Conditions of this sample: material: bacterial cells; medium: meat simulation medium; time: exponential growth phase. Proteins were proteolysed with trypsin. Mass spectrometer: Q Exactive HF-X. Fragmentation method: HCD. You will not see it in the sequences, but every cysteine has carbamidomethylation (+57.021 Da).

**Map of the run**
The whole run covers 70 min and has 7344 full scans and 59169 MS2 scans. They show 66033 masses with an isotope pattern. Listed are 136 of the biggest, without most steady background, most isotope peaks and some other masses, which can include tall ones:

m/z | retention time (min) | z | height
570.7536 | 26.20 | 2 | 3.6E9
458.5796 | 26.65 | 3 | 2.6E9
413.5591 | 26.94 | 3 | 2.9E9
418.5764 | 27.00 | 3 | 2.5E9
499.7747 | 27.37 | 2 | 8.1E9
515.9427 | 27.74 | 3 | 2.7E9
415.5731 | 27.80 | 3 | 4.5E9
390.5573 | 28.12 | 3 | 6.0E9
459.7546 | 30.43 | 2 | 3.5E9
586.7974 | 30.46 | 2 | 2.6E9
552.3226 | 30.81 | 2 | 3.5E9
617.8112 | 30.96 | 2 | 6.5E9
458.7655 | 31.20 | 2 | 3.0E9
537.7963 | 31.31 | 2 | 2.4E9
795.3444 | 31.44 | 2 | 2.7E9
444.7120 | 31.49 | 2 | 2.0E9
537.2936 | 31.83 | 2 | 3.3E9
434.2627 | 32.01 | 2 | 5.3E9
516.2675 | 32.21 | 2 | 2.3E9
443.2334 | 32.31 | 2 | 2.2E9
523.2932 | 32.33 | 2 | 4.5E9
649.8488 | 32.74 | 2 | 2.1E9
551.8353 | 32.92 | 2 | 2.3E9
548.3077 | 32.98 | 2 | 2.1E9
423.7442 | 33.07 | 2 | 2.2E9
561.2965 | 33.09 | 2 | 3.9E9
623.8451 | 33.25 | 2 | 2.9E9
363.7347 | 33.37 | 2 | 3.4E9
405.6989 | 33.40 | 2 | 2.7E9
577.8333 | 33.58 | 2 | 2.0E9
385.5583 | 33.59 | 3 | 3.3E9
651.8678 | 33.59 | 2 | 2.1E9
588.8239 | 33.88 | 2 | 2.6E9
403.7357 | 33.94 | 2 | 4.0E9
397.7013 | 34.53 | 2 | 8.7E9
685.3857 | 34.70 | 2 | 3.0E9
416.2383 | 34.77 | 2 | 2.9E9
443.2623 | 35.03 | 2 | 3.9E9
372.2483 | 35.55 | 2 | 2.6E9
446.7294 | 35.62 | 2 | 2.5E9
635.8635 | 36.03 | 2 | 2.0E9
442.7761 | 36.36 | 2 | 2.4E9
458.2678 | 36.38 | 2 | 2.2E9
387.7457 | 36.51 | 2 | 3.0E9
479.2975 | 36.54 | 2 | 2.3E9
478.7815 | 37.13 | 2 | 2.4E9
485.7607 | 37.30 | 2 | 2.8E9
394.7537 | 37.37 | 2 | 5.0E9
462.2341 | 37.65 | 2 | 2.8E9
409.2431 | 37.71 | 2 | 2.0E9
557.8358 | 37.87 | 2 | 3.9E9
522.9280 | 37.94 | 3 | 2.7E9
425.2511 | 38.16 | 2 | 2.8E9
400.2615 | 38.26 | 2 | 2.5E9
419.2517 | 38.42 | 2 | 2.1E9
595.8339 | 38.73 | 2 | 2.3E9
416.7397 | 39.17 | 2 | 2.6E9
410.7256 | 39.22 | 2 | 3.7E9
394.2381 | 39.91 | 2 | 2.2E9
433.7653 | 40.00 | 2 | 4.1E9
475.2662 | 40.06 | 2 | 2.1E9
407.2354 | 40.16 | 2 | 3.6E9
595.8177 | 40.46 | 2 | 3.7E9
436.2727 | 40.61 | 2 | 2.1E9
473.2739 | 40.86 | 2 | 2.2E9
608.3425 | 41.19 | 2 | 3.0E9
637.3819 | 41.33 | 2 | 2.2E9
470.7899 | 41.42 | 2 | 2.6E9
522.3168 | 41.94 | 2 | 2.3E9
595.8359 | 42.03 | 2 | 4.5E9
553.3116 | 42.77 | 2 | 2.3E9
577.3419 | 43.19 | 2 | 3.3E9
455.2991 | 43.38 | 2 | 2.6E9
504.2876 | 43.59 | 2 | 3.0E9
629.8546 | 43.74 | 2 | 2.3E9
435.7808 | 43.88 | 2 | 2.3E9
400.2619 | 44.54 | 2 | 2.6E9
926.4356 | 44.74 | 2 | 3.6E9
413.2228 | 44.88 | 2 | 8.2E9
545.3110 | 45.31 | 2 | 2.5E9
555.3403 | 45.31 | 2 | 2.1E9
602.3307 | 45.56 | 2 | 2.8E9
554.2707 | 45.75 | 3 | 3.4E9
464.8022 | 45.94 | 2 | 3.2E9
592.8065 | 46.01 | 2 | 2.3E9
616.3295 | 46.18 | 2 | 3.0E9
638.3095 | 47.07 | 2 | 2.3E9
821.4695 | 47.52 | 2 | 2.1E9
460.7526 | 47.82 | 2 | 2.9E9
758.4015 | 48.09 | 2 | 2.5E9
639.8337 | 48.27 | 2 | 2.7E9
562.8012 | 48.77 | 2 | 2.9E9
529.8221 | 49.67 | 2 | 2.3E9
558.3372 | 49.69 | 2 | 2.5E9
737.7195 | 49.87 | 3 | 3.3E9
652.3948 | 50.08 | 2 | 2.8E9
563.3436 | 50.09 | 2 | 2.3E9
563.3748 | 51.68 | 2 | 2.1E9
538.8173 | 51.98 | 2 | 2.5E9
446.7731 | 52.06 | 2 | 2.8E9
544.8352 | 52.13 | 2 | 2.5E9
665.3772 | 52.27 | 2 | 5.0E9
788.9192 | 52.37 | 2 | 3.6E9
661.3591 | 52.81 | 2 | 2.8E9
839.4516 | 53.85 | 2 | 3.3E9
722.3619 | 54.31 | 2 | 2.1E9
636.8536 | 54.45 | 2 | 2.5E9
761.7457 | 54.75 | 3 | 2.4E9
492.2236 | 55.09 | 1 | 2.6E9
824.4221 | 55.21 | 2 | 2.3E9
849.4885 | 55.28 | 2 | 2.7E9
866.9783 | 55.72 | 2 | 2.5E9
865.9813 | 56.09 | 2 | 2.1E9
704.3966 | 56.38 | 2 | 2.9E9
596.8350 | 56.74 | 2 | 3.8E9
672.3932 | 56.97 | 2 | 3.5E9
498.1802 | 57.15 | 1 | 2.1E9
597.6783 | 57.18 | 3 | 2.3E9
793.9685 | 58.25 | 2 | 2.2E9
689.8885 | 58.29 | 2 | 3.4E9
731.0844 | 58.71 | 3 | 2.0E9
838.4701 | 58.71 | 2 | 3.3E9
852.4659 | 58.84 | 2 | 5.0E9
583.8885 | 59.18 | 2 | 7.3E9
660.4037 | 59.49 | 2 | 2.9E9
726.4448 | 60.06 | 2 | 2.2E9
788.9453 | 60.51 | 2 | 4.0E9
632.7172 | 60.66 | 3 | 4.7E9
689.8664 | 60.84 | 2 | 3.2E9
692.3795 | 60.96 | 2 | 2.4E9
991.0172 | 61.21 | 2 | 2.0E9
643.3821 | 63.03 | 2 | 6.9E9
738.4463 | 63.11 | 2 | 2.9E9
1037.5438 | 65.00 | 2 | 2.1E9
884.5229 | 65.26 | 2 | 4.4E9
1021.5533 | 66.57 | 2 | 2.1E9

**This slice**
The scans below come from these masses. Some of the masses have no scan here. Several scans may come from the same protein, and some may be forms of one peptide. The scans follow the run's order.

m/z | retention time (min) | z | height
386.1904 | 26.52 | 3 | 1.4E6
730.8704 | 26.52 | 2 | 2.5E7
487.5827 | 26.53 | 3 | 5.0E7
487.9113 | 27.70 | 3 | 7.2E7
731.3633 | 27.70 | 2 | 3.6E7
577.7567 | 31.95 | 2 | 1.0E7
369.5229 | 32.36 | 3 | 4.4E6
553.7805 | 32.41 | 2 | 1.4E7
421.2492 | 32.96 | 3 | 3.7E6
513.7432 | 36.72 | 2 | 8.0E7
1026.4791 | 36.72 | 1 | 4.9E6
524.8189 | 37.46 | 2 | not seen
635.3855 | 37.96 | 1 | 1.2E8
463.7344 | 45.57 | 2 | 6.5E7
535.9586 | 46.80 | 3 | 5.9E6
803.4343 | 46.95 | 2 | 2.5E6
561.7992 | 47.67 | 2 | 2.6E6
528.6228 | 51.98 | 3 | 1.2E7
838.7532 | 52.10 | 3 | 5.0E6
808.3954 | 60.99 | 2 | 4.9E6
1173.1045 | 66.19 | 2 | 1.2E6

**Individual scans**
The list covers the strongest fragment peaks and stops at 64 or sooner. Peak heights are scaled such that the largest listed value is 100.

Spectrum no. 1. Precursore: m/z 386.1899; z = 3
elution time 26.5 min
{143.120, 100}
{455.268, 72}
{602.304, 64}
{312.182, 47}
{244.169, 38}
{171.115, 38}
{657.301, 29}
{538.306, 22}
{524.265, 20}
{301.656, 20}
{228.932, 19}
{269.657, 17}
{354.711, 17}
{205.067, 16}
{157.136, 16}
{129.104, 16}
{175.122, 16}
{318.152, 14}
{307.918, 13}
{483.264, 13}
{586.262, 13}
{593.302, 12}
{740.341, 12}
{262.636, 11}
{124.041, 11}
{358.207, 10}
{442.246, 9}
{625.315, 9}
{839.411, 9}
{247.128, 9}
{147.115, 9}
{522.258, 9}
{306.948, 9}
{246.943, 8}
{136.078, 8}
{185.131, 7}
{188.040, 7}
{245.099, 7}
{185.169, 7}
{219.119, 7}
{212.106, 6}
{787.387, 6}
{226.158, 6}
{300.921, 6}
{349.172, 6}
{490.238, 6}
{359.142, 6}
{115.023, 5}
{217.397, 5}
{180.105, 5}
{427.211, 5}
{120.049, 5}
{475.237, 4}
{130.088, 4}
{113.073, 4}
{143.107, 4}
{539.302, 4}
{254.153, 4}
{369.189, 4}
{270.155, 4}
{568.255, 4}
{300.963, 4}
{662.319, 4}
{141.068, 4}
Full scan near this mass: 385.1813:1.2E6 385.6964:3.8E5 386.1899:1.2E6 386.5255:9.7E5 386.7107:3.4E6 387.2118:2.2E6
Putative peptide: LGM[Oxidation]VDTPDHR
Reliability: 99%
Alternative assignments: none
From: GTPase Obg (obgE, A0A2X0QI09)
Fragment annotation: {"175.122": "y1+", "312.182": "y2+", "427.211": "y3+", "524.265": "y4+", "262.636": "y4++", "625.315": "y5+", "740.341": "y6+", "839.411": "y7+", "171.115": "b2+", "318.152": "b3+", "254.153": "b3-CH4SO+", "143.120": "a2+"}

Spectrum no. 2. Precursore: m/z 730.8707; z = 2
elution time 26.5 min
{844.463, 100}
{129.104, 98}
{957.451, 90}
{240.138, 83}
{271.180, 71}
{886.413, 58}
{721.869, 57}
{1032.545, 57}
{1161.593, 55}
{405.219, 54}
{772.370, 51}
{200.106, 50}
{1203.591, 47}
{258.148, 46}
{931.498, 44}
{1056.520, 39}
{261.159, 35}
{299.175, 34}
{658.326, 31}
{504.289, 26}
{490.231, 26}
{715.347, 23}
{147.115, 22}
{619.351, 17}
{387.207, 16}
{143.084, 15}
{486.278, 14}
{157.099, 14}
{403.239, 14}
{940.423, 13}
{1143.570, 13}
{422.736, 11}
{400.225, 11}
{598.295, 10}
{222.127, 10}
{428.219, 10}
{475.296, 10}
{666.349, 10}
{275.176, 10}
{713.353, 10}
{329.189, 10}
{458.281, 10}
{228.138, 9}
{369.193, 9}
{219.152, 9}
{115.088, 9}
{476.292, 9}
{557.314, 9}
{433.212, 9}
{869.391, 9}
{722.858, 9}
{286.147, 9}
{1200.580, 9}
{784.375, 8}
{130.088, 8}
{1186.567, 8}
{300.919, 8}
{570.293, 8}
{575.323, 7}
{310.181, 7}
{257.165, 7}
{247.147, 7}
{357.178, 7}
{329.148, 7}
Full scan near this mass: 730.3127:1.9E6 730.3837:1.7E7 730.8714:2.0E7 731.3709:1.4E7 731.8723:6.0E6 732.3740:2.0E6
Putative peptide: EKFVANGGPAGGDGGK
Reliability: 99%
Alternative assignments: none
From: GTPase Obg (obgE, A0A2X0QI09)
Fragment annotation: {"147.115": "y1+", "261.159": "y3+", "433.212": "y5+", "490.231": "y6+", "658.326": "y8+", "715.347": "y9+", "772.370": "y10+", "886.413": "y11+", "957.451": "y12+", "1056.520": "y13+", "1203.591": "y14+", "666.349": "y15++", "258.148": "b2+", "405.219": "b3+", "504.289": "b4+", "575.323": "b5+", "1200.580": "b13+", "129.104": "y1-H2O+", "130.088": "y1-NH3+", "869.391": "y11-NH3+", "940.423": "y12-NH3+", "1186.567": "y14-NH3+", "240.138": "b2-H2O+", "387.207": "b3-H2O+", "486.278": "b4-H2O+", "557.314": "b5-H2O+", "476.292": "a4+", "721.869": "precursor-H2O++", "219.152": "int. FV-CO", "247.147": "int. FV"}
Likely also present: AAGVETSPQGSTVQK, 2+, precursor 730.39. Ions: b2+ 143.084, b3+ 200.106, y2+ 275.176, b4+ 299.175, b5+ 428.219, y4+ 475.296, y6+ 619.351, b8+ 713.353, y8+ 844.463, y9+ 931.498, y10+ 1032.545, y11+ 1161.593

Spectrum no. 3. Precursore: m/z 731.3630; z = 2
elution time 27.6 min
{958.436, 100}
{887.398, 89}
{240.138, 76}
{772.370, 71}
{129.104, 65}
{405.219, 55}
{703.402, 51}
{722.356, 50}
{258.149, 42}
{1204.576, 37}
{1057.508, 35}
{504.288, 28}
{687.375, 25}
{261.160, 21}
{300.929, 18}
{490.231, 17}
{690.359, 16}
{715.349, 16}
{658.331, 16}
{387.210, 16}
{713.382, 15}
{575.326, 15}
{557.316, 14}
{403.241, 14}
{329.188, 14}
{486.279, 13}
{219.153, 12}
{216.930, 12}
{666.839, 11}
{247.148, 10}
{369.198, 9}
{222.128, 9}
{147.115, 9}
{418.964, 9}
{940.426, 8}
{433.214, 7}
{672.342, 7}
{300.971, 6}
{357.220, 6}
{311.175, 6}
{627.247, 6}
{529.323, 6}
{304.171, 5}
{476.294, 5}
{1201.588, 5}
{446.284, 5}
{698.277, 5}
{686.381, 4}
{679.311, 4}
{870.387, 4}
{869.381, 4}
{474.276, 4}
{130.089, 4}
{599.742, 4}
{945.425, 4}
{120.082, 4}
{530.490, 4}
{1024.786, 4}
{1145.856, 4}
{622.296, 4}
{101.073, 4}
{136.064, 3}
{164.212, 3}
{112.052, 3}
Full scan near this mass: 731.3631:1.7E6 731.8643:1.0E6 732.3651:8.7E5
Compared with scan 2, the neutral mass is about 0.98 Da heavier. Recurring here: scan 2's b5+, y1+, y3+, y5+, y6+, y8+, y9+ and y10+. Moved by the same mass, divided by the ion's charge: that scan's y11+ to 887.398, y12+ to 958.436, y13+ to 1057.508, y14+ to 1204.576, y15++ to 666.839.
Putative peptide: EKFVAN[Deamidated]GGPAGGDGGK
Reliability: 99%
Alternative assignments: none
From: GTPase Obg (obgE, A0A2X0QI09)
Fragment annotation: {"147.115": "y1+", "261.160": "y3+", "433.214": "y5+", "490.231": "y6+", "658.331": "y8+", "715.349": "y9+", "772.370": "y10+", "887.398": "y11+", "958.436": "y12+", "1057.508": "y13+", "1204.576": "y14+", "666.839": "y15++", "258.149": "b2+", "405.219": "b3+", "504.288": "b4+", "575.326": "b5+", "690.359": "b6+", "129.104": "y1-H2O+", "130.089": "y1-NH3+", "869.381": "y11-H2O+", "940.426": "y12-H2O+", "240.138": "b2-H2O+", "387.210": "b3-H2O+", "486.279": "b4-H2O+", "557.316": "b5-H2O+", "672.342": "b6-H2O+", "476.294": "a4+", "722.356": "precursor-H2O++", "219.153": "int. FV-CO", "247.148": "int. FV", "446.284": "int. KFVA", "120.082": "Imm-F", "870.387": "y11-H2O+ isotope"}

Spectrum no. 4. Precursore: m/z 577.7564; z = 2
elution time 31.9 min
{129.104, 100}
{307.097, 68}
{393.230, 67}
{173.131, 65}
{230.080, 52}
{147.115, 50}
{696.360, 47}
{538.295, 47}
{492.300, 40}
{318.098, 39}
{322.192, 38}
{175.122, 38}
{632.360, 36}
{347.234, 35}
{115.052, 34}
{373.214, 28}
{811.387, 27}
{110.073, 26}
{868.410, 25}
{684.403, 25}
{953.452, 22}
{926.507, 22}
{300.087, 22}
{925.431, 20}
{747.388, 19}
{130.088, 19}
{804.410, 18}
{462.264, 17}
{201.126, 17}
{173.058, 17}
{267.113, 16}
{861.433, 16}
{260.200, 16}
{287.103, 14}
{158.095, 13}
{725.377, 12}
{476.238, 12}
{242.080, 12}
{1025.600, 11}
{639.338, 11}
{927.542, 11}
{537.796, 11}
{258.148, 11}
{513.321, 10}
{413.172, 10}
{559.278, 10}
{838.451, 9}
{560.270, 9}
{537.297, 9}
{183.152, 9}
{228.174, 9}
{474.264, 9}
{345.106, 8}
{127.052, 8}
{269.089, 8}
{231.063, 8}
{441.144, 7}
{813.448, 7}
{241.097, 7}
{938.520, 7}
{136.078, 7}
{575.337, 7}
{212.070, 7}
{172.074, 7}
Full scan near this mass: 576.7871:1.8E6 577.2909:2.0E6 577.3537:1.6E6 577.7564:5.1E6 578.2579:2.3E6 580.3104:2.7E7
Putative peptide: GGDGGDGM[Oxidation]VAFR
Reliability: 99%
Alternative assignments: none
From: GTPase Obg (obgE, A0A2X0QI09)
Fragment annotation: {"175.122": "y1+", "322.192": "y2+", "393.230": "y3+", "492.300": "y4+", "639.338": "y5+", "696.360": "y6+", "811.387": "y7+", "868.410": "y8+", "925.431": "y9+", "115.052": "b2+", "230.080": "b3+", "287.103": "b4+", "158.095": "y1-NH3+", "575.337": "y5-CH4SO+", "632.360": "y6-CH4SO+", "747.388": "y7-CH4SO+", "804.410": "y8-CH4SO+", "861.433": "y9-CH4SO+", "212.070": "b3-H2O+", "269.089": "b4-H2O+", "441.144": "b6-H2O+", "345.106": "int. DGGD"}

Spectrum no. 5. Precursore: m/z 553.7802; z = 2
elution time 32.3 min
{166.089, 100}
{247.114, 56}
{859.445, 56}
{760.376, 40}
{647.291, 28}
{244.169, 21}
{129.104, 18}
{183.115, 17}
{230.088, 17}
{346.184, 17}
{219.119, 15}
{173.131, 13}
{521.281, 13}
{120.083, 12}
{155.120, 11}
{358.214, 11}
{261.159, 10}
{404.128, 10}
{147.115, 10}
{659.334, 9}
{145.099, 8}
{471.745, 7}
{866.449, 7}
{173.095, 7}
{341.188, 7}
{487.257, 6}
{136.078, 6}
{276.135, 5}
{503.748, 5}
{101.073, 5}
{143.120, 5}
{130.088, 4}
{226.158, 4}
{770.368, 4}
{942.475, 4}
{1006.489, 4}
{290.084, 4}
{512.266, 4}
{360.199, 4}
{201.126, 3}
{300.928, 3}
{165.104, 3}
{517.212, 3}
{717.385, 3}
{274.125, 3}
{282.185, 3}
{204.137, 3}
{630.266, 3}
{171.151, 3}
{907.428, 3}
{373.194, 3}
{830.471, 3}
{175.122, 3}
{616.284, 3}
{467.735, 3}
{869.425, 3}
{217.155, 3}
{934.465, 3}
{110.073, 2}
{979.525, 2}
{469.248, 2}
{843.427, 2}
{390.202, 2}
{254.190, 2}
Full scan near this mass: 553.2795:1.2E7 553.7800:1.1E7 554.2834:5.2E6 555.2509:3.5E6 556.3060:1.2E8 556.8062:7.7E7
Putative peptide: TAFQFGNHGK
Reliability: 90%
Alternative assignments: none
From: Low specificity L-threonine aldolase (CNY62_08480, A0A1D2LWJ5)
Fragment annotation: {"147.115": "y1+", "204.137": "y2+", "512.266": "y5+", "659.334": "y6+", "934.465": "y8+", "467.735": "y8++", "173.095": "b2+", "129.104": "y1-H2O+", "130.088": "y1-NH3+", "770.368": "y7-NH3+", "145.099": "a2+", "101.073": "Imm-Q", "110.073": "Imm-H", "120.083": "Imm-F"}
Likely also present: VM[Oxidation]VICENPK, 2+, precursor 553.28. Ions: y2+ 244.169, b2+ 247.114, b3+ 346.184, y3+ 358.214, y4+ 487.257, y5+ 647.291, y6+ 760.376, y7+ 859.445, y8+ 1006.489

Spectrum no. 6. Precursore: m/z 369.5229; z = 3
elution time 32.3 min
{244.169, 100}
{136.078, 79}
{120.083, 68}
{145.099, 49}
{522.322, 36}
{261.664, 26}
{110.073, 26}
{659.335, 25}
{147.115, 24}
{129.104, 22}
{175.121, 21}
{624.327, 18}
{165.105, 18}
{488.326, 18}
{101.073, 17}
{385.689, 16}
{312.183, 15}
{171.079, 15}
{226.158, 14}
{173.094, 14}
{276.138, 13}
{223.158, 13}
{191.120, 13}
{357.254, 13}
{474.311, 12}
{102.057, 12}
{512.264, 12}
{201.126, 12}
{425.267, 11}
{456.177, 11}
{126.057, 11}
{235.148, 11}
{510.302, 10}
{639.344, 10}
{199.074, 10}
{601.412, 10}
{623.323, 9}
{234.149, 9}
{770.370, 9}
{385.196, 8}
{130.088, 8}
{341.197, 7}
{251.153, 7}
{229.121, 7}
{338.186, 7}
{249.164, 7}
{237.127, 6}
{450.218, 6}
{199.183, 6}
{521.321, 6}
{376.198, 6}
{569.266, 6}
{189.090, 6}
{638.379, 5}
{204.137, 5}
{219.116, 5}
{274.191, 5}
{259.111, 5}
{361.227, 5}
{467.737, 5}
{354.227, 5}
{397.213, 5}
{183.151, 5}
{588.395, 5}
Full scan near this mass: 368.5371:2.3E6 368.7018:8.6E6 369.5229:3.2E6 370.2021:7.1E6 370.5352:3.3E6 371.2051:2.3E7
The same neutral mass as scan 5, at another charge and at about the same time. Recurring here: that scan's b2+, y1+, y2+, y5+, y6+ and y8++.
Putative peptide: TAFQFGNHGK
Reliability: 99%
Alternative assignments: none
From: Low specificity L-threonine aldolase (CNY62_08480, A0A1D2LWJ5)
Fragment annotation: {"147.115": "y1+", "204.137": "y2+", "341.197": "y3+", "512.264": "y5+", "659.335": "y6+", "467.737": "y8++", "173.094": "b2+", "129.104": "y1-H2O+", "130.088": "y1-NH3+", "770.370": "y7-NH3+", "385.689": "y7-NH3++", "145.099": "a2+", "101.073": "Imm-Q", "110.073": "Imm-H", "120.083": "Imm-F"}

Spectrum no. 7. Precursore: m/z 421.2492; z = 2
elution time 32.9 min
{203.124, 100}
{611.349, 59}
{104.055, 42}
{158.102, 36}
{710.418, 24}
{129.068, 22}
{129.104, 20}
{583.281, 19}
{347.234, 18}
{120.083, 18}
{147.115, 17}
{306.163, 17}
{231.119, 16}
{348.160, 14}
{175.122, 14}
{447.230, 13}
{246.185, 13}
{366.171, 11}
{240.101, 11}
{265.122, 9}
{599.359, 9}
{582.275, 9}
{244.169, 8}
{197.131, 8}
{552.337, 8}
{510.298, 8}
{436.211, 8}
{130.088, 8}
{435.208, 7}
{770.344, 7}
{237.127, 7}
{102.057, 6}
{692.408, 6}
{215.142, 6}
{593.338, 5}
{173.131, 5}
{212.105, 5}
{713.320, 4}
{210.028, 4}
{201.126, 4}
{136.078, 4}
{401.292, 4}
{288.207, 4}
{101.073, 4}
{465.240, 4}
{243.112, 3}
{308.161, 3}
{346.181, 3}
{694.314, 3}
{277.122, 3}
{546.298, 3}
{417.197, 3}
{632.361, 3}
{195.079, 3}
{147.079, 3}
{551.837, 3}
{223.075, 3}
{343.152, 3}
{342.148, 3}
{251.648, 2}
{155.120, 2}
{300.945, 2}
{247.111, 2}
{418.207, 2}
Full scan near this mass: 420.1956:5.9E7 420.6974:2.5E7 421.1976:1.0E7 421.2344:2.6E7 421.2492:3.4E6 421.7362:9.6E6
Putative peptide: EIGGQLPK
Reliability: 30%
Alternative assignments: none
From: Low specificity L-threonine aldolase (CNY62_08480, A0A1D2LWJ5), if the peptide is right
Fragment annotation: {"147.115": "y1+", "244.169": "y2+", "599.359": "y6+", "130.088": "y1-NH3+", "102.057": "a1+", "215.142": "a2+"}

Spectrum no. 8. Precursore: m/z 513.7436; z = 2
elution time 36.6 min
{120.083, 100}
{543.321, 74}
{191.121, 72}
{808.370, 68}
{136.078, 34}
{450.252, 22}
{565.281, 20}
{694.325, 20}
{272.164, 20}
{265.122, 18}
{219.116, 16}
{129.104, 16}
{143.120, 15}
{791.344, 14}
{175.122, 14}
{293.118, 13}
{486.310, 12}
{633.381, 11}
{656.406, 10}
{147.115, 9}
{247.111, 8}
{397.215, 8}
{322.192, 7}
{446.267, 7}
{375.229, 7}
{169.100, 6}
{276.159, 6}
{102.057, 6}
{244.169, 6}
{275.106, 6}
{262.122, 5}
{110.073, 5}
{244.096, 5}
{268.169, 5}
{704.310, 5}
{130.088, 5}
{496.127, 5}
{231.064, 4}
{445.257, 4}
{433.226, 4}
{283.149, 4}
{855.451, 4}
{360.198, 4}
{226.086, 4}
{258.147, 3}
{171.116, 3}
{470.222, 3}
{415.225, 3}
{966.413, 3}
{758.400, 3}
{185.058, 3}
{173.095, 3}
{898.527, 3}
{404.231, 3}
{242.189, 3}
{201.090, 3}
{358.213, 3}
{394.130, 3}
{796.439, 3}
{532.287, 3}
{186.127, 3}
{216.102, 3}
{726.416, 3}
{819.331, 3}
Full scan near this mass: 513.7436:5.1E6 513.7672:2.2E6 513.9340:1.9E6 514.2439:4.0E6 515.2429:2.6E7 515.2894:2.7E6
Putative peptide: AFNEDQFR
Reliability: 99%
Alternative assignments: none
From: Putative enzyme structurally related to dihydroxyacetone/glyceraldehyde kinase (yloV, A0A2X0SGJ7)
Fragment annotation: {"175.122": "y1+", "322.192": "y2+", "450.252": "y3+", "565.281": "y4+", "694.325": "y5+", "808.370": "y6+", "219.116": "b2+", "433.226": "y3-NH3+", "791.344": "y6-NH3+", "191.121": "a2+", "216.102": "int. NE-CO", "226.086": "int. NE-H2O", "244.096": "int. NE", "262.122": "int. FN", "102.057": "Imm-E", "120.083": "Imm-F"}

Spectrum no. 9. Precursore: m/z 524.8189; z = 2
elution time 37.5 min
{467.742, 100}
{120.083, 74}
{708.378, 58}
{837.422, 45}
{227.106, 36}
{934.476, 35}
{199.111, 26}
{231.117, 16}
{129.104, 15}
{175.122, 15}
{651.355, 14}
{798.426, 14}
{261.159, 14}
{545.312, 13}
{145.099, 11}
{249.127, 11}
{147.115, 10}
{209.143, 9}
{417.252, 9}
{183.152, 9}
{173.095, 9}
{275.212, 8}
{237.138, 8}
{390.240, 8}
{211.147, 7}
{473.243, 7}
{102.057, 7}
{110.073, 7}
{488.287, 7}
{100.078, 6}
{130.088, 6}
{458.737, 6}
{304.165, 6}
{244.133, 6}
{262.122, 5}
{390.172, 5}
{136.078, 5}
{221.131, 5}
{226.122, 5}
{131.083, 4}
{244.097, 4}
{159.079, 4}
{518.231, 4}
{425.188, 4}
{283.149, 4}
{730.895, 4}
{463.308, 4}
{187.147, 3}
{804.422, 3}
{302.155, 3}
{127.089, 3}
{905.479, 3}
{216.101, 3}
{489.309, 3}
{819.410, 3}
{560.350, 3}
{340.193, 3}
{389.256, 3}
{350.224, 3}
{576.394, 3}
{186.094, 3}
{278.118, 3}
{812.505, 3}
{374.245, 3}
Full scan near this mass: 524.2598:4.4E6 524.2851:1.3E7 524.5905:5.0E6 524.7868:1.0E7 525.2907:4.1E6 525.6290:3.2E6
Putative peptide: HVIILPN[Deamidated]NK
Reliability: 80%
Alternative assignments: none
From: Putative enzyme structurally related to dihydroxyacetone/glyceraldehyde kinase (yloV, A0A2X0SGJ7), if the peptide is right
Fragment annotation: {"147.115": "y1+", "261.159": "y2+", "473.243": "y4+", "812.505": "y7+", "237.138": "b2+", "350.224": "b3+", "463.308": "b4+", "576.394": "b5+", "129.104": "y1-H2O+", "130.088": "y1-NH3+", "244.133": "y2-NH3+", "209.143": "a2+", "110.073": "Imm-H"}

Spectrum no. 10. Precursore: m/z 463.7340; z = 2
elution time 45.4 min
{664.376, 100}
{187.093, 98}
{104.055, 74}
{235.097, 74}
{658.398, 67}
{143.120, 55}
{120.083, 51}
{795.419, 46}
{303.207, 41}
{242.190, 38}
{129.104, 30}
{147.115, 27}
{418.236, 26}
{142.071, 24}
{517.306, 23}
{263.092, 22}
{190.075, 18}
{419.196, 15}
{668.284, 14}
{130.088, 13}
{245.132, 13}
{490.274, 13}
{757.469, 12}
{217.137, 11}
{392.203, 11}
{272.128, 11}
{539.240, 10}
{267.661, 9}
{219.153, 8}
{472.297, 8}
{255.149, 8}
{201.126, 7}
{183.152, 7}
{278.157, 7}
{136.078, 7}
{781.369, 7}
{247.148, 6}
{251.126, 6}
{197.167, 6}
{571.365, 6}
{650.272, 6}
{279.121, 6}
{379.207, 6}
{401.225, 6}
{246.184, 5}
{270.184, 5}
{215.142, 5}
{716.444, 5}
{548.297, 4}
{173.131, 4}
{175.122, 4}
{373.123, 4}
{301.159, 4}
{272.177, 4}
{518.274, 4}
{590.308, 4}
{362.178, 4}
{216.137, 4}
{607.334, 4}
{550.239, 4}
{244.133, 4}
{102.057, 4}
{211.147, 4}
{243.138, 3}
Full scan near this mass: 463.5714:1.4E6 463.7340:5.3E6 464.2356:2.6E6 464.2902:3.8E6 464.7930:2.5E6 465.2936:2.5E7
Putative peptide: MMFVDGVK
Reliability: 99%
Alternative assignments: none
From: GTPase Obg (obgE, A0A2X0QI09)
Fragment annotation: {"147.115": "y1+", "246.184": "y2+", "303.207": "y3+", "418.236": "y4+", "517.306": "y5+", "664.376": "y6+", "795.419": "y7+", "263.092": "b2+", "129.104": "y1-H2O+", "130.088": "y1-NH3+", "235.097": "a2+", "219.153": "int. FV-CO", "247.148": "int. FV", "251.126": "int. MF-CO", "272.128": "int. VDG", "279.121": "int. MF", "362.178": "int. FVD", "419.196": "int. FVDG", "104.055": "Imm-M", "120.083": "Imm-F"}

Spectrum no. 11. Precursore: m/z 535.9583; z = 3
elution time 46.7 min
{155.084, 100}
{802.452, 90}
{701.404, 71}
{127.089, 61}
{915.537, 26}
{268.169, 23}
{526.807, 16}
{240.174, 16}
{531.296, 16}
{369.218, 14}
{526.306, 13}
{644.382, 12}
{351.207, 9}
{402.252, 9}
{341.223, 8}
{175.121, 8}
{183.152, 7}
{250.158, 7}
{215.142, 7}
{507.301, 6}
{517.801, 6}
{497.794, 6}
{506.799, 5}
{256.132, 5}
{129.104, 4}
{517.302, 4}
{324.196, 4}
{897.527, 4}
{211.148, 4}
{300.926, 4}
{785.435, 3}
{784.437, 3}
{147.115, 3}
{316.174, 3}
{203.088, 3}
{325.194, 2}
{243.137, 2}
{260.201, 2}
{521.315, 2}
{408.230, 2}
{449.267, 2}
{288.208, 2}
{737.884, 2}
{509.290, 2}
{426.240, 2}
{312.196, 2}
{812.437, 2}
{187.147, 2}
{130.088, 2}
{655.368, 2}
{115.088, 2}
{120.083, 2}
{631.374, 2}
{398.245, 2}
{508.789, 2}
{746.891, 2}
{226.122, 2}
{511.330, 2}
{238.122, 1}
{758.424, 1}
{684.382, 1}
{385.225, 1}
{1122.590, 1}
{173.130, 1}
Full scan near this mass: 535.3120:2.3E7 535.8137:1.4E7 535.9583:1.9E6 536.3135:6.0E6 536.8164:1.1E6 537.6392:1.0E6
Putative peptide: IENKFEDVEIEIK
Reliability: 90%
Alternative assignments: none
From: Putative enzyme structurally related to dihydroxyacetone/glyceraldehyde kinase (yloV, A0A2X0SGJ7)
Fragment annotation: {"147.115": "y1+", "260.201": "y2+", "631.374": "y5+", "746.891": "y12++", "243.137": "b2+", "129.104": "y1-H2O+", "130.088": "y1-NH3+", "737.884": "y12-H2O++", "215.142": "a2+", "120.083": "Imm-F"}
Likely also present: GPLTGLENIR, 2+, precursor 535.31. Ions: b2+ 155.084, y1+ 175.121, b3+ 268.169, y2+ 288.208, b4+ 369.218, y3+ 402.252, b5+ 426.240, y4+ 531.296, y5+ 644.382, y6+ 701.404, y7+ 802.452, y8+ 915.537

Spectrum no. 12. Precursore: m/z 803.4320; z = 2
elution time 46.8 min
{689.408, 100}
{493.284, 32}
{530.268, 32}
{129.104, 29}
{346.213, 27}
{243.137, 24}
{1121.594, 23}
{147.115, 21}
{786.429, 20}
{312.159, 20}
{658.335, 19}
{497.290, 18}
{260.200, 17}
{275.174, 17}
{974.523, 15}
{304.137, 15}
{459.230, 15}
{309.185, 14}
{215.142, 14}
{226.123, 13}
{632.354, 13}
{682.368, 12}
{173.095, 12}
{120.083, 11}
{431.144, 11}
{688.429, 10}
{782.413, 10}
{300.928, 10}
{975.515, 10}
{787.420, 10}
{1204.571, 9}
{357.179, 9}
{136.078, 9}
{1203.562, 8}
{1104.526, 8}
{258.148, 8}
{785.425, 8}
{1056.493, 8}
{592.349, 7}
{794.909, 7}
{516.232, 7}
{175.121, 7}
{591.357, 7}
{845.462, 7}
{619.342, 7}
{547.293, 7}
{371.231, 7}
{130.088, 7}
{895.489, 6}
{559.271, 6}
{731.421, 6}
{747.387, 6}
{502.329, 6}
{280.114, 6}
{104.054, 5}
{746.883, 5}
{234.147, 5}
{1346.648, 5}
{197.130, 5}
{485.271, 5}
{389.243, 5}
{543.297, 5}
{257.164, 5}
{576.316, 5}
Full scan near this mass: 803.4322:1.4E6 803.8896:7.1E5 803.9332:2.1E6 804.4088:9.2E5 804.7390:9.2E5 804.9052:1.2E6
Same neutral mass as scan 11, in a different charge state and at about the same time. Recurring here: that scan's b2+, y1+, y2+ and y12++.
Putative peptide: IENKFEDVEIEIK
Reliability: 99%
Alternative assignments: none
From: Putative enzyme structurally related to dihydroxyacetone/glyceraldehyde kinase (yloV, A0A2X0SGJ7)
Fragment annotation: {"147.115": "y1+", "260.200": "y2+", "389.243": "y3+", "502.329": "y4+", "845.462": "y7+", "974.523": "y8+", "1121.594": "y9+", "682.368": "y11++", "746.883": "y12++", "243.137": "b2+", "357.179": "b3+", "485.271": "b4+", "632.354": "b5+", "1104.526": "b9+", "1346.648": "b11+", "129.104": "y1-H2O+", "130.088": "y1-NH3+", "371.231": "y3-H2O+", "215.142": "a2+", "794.909": "precursor-NH3++", "120.083": "Imm-F", "747.387": "y12++ isotope"}

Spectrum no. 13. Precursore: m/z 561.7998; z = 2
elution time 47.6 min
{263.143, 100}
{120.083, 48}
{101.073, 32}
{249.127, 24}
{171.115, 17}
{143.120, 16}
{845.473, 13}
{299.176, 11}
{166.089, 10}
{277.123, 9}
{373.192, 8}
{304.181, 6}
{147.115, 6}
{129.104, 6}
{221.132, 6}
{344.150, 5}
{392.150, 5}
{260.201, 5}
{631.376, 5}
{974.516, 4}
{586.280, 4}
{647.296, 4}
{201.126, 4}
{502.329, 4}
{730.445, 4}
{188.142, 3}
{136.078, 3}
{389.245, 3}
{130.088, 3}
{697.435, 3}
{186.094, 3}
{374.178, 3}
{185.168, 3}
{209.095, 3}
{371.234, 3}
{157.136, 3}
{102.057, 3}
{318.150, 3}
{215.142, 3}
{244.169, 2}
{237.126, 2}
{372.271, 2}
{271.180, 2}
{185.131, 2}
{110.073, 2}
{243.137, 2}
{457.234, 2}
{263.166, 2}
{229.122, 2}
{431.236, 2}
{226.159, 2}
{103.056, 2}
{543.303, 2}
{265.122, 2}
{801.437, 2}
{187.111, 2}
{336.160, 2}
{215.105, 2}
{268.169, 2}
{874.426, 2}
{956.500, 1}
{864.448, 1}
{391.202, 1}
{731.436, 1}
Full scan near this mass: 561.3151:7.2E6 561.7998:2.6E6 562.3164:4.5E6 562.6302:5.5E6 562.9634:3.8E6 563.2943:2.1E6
Putative peptide: FEDVEIEIK at M+1
Reliability: 99%
Alternative assignments: none
From: Putative enzyme structurally related to dihydroxyacetone/glyceraldehyde kinase (yloV, A0A2X0SGJ7)
Fragment annotation: {"147.115": "y1+", "260.201": "y2+", "389.245": "y3+", "502.329": "y4+", "631.376": "y5+", "730.445": "y6+", "845.473": "y7+", "974.516": "y8+", "277.123": "b2+", "392.150": "b3+", "129.104": "y1-H2O+", "130.088": "y1-NH3+", "371.234": "y3-H2O+", "956.500": "y8-H2O+", "249.127": "a2+", "344.150": "int. EDV", "457.234": "int. DVEI", "102.057": "Imm-E", "120.083": "Imm-F"}

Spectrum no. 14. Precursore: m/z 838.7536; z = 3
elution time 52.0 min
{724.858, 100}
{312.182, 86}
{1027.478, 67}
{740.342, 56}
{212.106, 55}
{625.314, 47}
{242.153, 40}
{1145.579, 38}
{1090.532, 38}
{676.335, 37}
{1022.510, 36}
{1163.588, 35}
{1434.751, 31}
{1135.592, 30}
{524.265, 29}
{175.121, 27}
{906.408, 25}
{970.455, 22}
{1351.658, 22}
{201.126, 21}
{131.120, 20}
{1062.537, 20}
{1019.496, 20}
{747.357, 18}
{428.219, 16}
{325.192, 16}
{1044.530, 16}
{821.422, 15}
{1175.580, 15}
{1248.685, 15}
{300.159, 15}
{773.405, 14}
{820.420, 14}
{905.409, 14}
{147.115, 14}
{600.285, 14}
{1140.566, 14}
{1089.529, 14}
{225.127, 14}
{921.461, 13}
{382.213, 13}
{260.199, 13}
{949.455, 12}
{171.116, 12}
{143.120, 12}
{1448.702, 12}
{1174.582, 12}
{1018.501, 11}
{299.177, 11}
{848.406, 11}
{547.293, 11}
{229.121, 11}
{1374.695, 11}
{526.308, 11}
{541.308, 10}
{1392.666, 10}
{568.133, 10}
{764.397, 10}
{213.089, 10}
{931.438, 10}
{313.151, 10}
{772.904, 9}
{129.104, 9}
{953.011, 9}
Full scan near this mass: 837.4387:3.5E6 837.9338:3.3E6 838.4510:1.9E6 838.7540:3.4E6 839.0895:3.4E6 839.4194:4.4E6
Compared with scan 1, this peptide measures about 1357.69 Da heavier. Recurring here: scan 1's y1+, y2+, y4+, y5+ and y6+.
Putative peptide: IADYHFTTLTPNLGMVDTPDHR
Reliability: 99%
Alternative assignments: none
From: GTPase Obg (obgE, A0A2X0QI09)
Fragment annotation: {"175.121": "y1+", "312.182": "y2+", "524.265": "y4+", "625.314": "y5+", "740.342": "y6+", "970.455": "y8+", "1027.478": "y9+", "1140.566": "y10+", "1351.658": "y12+", "676.335": "y12++", "300.159": "b3+", "600.285": "b5+", "747.357": "b6+", "848.406": "b7+", "949.455": "b8+", "1062.537": "b9+", "1163.588": "b10+", "1374.695": "b12+", "772.904": "b14++", "931.438": "b8-H2O+", "1044.530": "b9-H2O+", "1145.579": "b10-H2O+", "921.461": "a8+", "1135.592": "a10+", "212.106": "int. PN", "213.089": "int. PD", "325.192": "int. PNL", "382.213": "int. PNLG", "773.405": "b14++ isotope"}
Likely also present: GLIDSVALNEDGSIDR, 2+, precursor 837.43. Ions: b2+ 171.116, y5+ 547.293, y8+ 905.409, y9+ 1018.501, y10+ 1089.529

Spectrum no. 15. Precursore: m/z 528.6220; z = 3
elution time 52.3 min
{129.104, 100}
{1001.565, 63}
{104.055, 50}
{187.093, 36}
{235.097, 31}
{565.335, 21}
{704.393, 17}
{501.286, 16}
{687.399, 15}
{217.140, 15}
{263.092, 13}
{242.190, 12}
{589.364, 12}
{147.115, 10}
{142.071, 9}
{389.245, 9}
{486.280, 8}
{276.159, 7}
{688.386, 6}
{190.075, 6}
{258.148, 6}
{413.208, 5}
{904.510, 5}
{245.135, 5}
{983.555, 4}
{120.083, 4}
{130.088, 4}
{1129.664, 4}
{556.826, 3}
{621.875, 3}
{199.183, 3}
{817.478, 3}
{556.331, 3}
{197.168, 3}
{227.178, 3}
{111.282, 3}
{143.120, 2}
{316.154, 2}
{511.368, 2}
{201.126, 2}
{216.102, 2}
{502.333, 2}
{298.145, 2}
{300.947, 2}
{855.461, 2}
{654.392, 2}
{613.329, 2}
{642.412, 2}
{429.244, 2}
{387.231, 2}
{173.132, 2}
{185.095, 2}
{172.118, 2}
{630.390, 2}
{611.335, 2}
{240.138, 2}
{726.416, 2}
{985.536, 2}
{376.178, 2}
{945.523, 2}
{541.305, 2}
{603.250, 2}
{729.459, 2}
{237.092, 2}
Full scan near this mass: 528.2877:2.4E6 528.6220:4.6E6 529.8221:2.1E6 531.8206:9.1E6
Putative peptide: none found

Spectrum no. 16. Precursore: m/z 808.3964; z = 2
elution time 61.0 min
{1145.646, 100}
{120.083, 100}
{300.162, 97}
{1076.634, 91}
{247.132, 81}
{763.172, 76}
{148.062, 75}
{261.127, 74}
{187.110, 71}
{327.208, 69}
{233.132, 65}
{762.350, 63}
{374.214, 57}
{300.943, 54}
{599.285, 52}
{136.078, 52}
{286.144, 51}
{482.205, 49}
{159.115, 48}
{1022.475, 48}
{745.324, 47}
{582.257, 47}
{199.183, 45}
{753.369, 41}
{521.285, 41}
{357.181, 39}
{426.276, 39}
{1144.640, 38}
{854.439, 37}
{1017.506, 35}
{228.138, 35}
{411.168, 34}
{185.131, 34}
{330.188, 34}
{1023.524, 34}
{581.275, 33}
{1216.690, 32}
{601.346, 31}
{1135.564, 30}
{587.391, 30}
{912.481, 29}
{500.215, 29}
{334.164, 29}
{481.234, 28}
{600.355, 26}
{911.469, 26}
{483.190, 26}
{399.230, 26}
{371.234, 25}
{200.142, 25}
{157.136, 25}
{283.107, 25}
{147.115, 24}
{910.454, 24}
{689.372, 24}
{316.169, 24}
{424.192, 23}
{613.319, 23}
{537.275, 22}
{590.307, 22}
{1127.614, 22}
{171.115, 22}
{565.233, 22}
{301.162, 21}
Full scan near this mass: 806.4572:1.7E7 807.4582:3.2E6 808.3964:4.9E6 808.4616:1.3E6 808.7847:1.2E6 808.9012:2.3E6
Putative peptide: EGNQAVYPYLFSVE
Reliability: 99%
Alternative assignments: none
From: Putative enzyme structurally related to dihydroxyacetone/glyceraldehyde kinase (yloV, A0A2X0SGJ7)
Fragment annotation: {"148.062": "y1+", "247.132": "y2+", "334.164": "y3+", "481.234": "y4+", "854.439": "y7+", "1017.506": "y8+", "500.215": "b5+", "599.285": "b6+", "762.350": "b7+", "1022.475": "b9+", "1135.564": "b10+", "283.107": "b3-H2O+", "411.168": "b4-H2O+", "482.205": "b5-H2O+", "483.190": "b5-NH3+", "581.275": "b6-H2O+", "582.257": "b6-NH3+", "745.324": "b7-NH3+", "374.214": "int. PYL", "424.192": "int. YPY", "521.285": "int. PYLF", "537.275": "int. YPYL", "120.083": "Imm-F", "136.078": "Imm-Y"}

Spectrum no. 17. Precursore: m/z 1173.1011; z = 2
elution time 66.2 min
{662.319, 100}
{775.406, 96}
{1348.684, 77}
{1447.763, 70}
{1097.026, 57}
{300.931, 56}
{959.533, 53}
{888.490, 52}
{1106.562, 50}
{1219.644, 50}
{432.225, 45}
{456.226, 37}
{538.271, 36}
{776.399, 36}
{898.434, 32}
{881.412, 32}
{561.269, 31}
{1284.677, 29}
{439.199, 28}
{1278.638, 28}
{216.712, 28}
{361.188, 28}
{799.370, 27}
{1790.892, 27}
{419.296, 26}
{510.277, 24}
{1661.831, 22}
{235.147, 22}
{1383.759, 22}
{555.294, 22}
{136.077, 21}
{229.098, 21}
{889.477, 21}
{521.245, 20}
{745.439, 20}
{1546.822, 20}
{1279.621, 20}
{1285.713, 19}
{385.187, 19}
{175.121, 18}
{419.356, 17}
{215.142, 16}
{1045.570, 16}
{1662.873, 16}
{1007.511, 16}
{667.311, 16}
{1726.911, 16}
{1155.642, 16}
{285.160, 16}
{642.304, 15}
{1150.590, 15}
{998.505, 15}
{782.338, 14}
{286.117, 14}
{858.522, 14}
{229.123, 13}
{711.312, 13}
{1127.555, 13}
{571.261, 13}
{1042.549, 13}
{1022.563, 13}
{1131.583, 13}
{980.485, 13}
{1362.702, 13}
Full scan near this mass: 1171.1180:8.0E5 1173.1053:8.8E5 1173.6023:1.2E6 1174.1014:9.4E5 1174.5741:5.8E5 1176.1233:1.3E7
Putative peptide: AVNNGVEDVVELM[Oxidation]AIITEAGER
Reliability: 99%
Alternative assignments: none
From: Putative enzyme structurally related to dihydroxyacetone/glyceraldehyde kinase (yloV, A0A2X0SGJ7)
Fragment annotation: {"175.121": "y1+", "361.188": "y3+", "432.225": "y4+", "561.269": "y5+", "662.319": "y6+", "775.406": "y7+", "888.490": "y8+", "959.533": "y9+", "1106.562": "y10+", "1219.644": "y11+", "1348.684": "y12+", "1447.763": "y13+", "1546.822": "y14+", "1790.892": "y16+", "285.160": "b3+", "456.226": "b5+", "555.294": "b6+", "799.370": "b8+", "898.434": "b9+", "1383.759": "y13-CH4SO+", "1726.911": "y16-CH4SO+", "439.199": "b5-NH3+", "538.271": "b6-NH3+", "667.311": "b7-NH3+", "782.338": "b8-NH3+", "881.412": "b9-NH3+", "980.485": "b10-NH3+", "215.142": "int. IT", "229.098": "int. NN", "229.123": "int. VE", "286.117": "int. NNG", "385.187": "int. VNNG"}

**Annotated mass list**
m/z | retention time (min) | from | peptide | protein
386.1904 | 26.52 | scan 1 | LGM[Oxidation]VDTPDHR | obgE
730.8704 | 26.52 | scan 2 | EKFVANGGPAGGDGGK | obgE
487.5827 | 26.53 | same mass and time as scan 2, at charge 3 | EKFVANGGPAGGDGGK | obgE
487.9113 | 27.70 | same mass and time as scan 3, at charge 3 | EKFVAN[Deamidated]GGPAGGDGGK | obgE
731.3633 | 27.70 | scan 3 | EKFVAN[Deamidated]GGPAGGDGGK | obgE
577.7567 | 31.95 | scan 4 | GGDGGDGM[Oxidation]VAFR | obgE
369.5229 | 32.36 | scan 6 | TAFQFGNHGK | Low specificity L-threonine aldolase (A0A1D2LWJ5)
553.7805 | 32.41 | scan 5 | TAFQFGNHGK | Low specificity L-threonine aldolase (A0A1D2LWJ5)
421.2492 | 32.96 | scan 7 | EIGGQLPK (only a guess) | Low specificity L-threonine aldolase (A0A1D2LWJ5), if the peptide is right
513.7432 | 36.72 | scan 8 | AFNEDQFR | yloV
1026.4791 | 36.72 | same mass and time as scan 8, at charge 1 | AFNEDQFR | yloV
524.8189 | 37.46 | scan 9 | HVIILPN[Deamidated]NK (uncertain) | yloV, if the peptide is right
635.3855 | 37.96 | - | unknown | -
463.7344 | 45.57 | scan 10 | MMFVDGVK | obgE
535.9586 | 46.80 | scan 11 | IENKFEDVEIEIK | yloV
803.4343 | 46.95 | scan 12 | IENKFEDVEIEIK | yloV
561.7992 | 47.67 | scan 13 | FEDVEIEIK at M+1 | yloV
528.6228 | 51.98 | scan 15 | unknown | -
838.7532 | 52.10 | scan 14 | IADYHFTTLTPNLGMVDTPDHR | obgE
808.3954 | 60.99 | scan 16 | EGNQAVYPYLFSVE | yloV
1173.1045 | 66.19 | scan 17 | AVNNGVEDVVELM[Oxidation]AIITEAGER | yloV

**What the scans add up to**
- Scans 1, 2, 3, 4, 10 and 14: 5 peptides of GTPase Obg (obgE, A0A2X0QI09). These scans cover residues 1-8, 13-24, 26-41 and 186-207 of its 428 residues.
- Scans 8, 11, 12, 13, 16 and 17: 5 peptides of Putative enzyme structurally related to dihydroxyacetone/glyceraldehyde kinase (yloV, A0A2X0SGJ7). These scans cover residues 147-168, 258-265 and 525-551 of its 551 residues. Scan 9 may belong here too.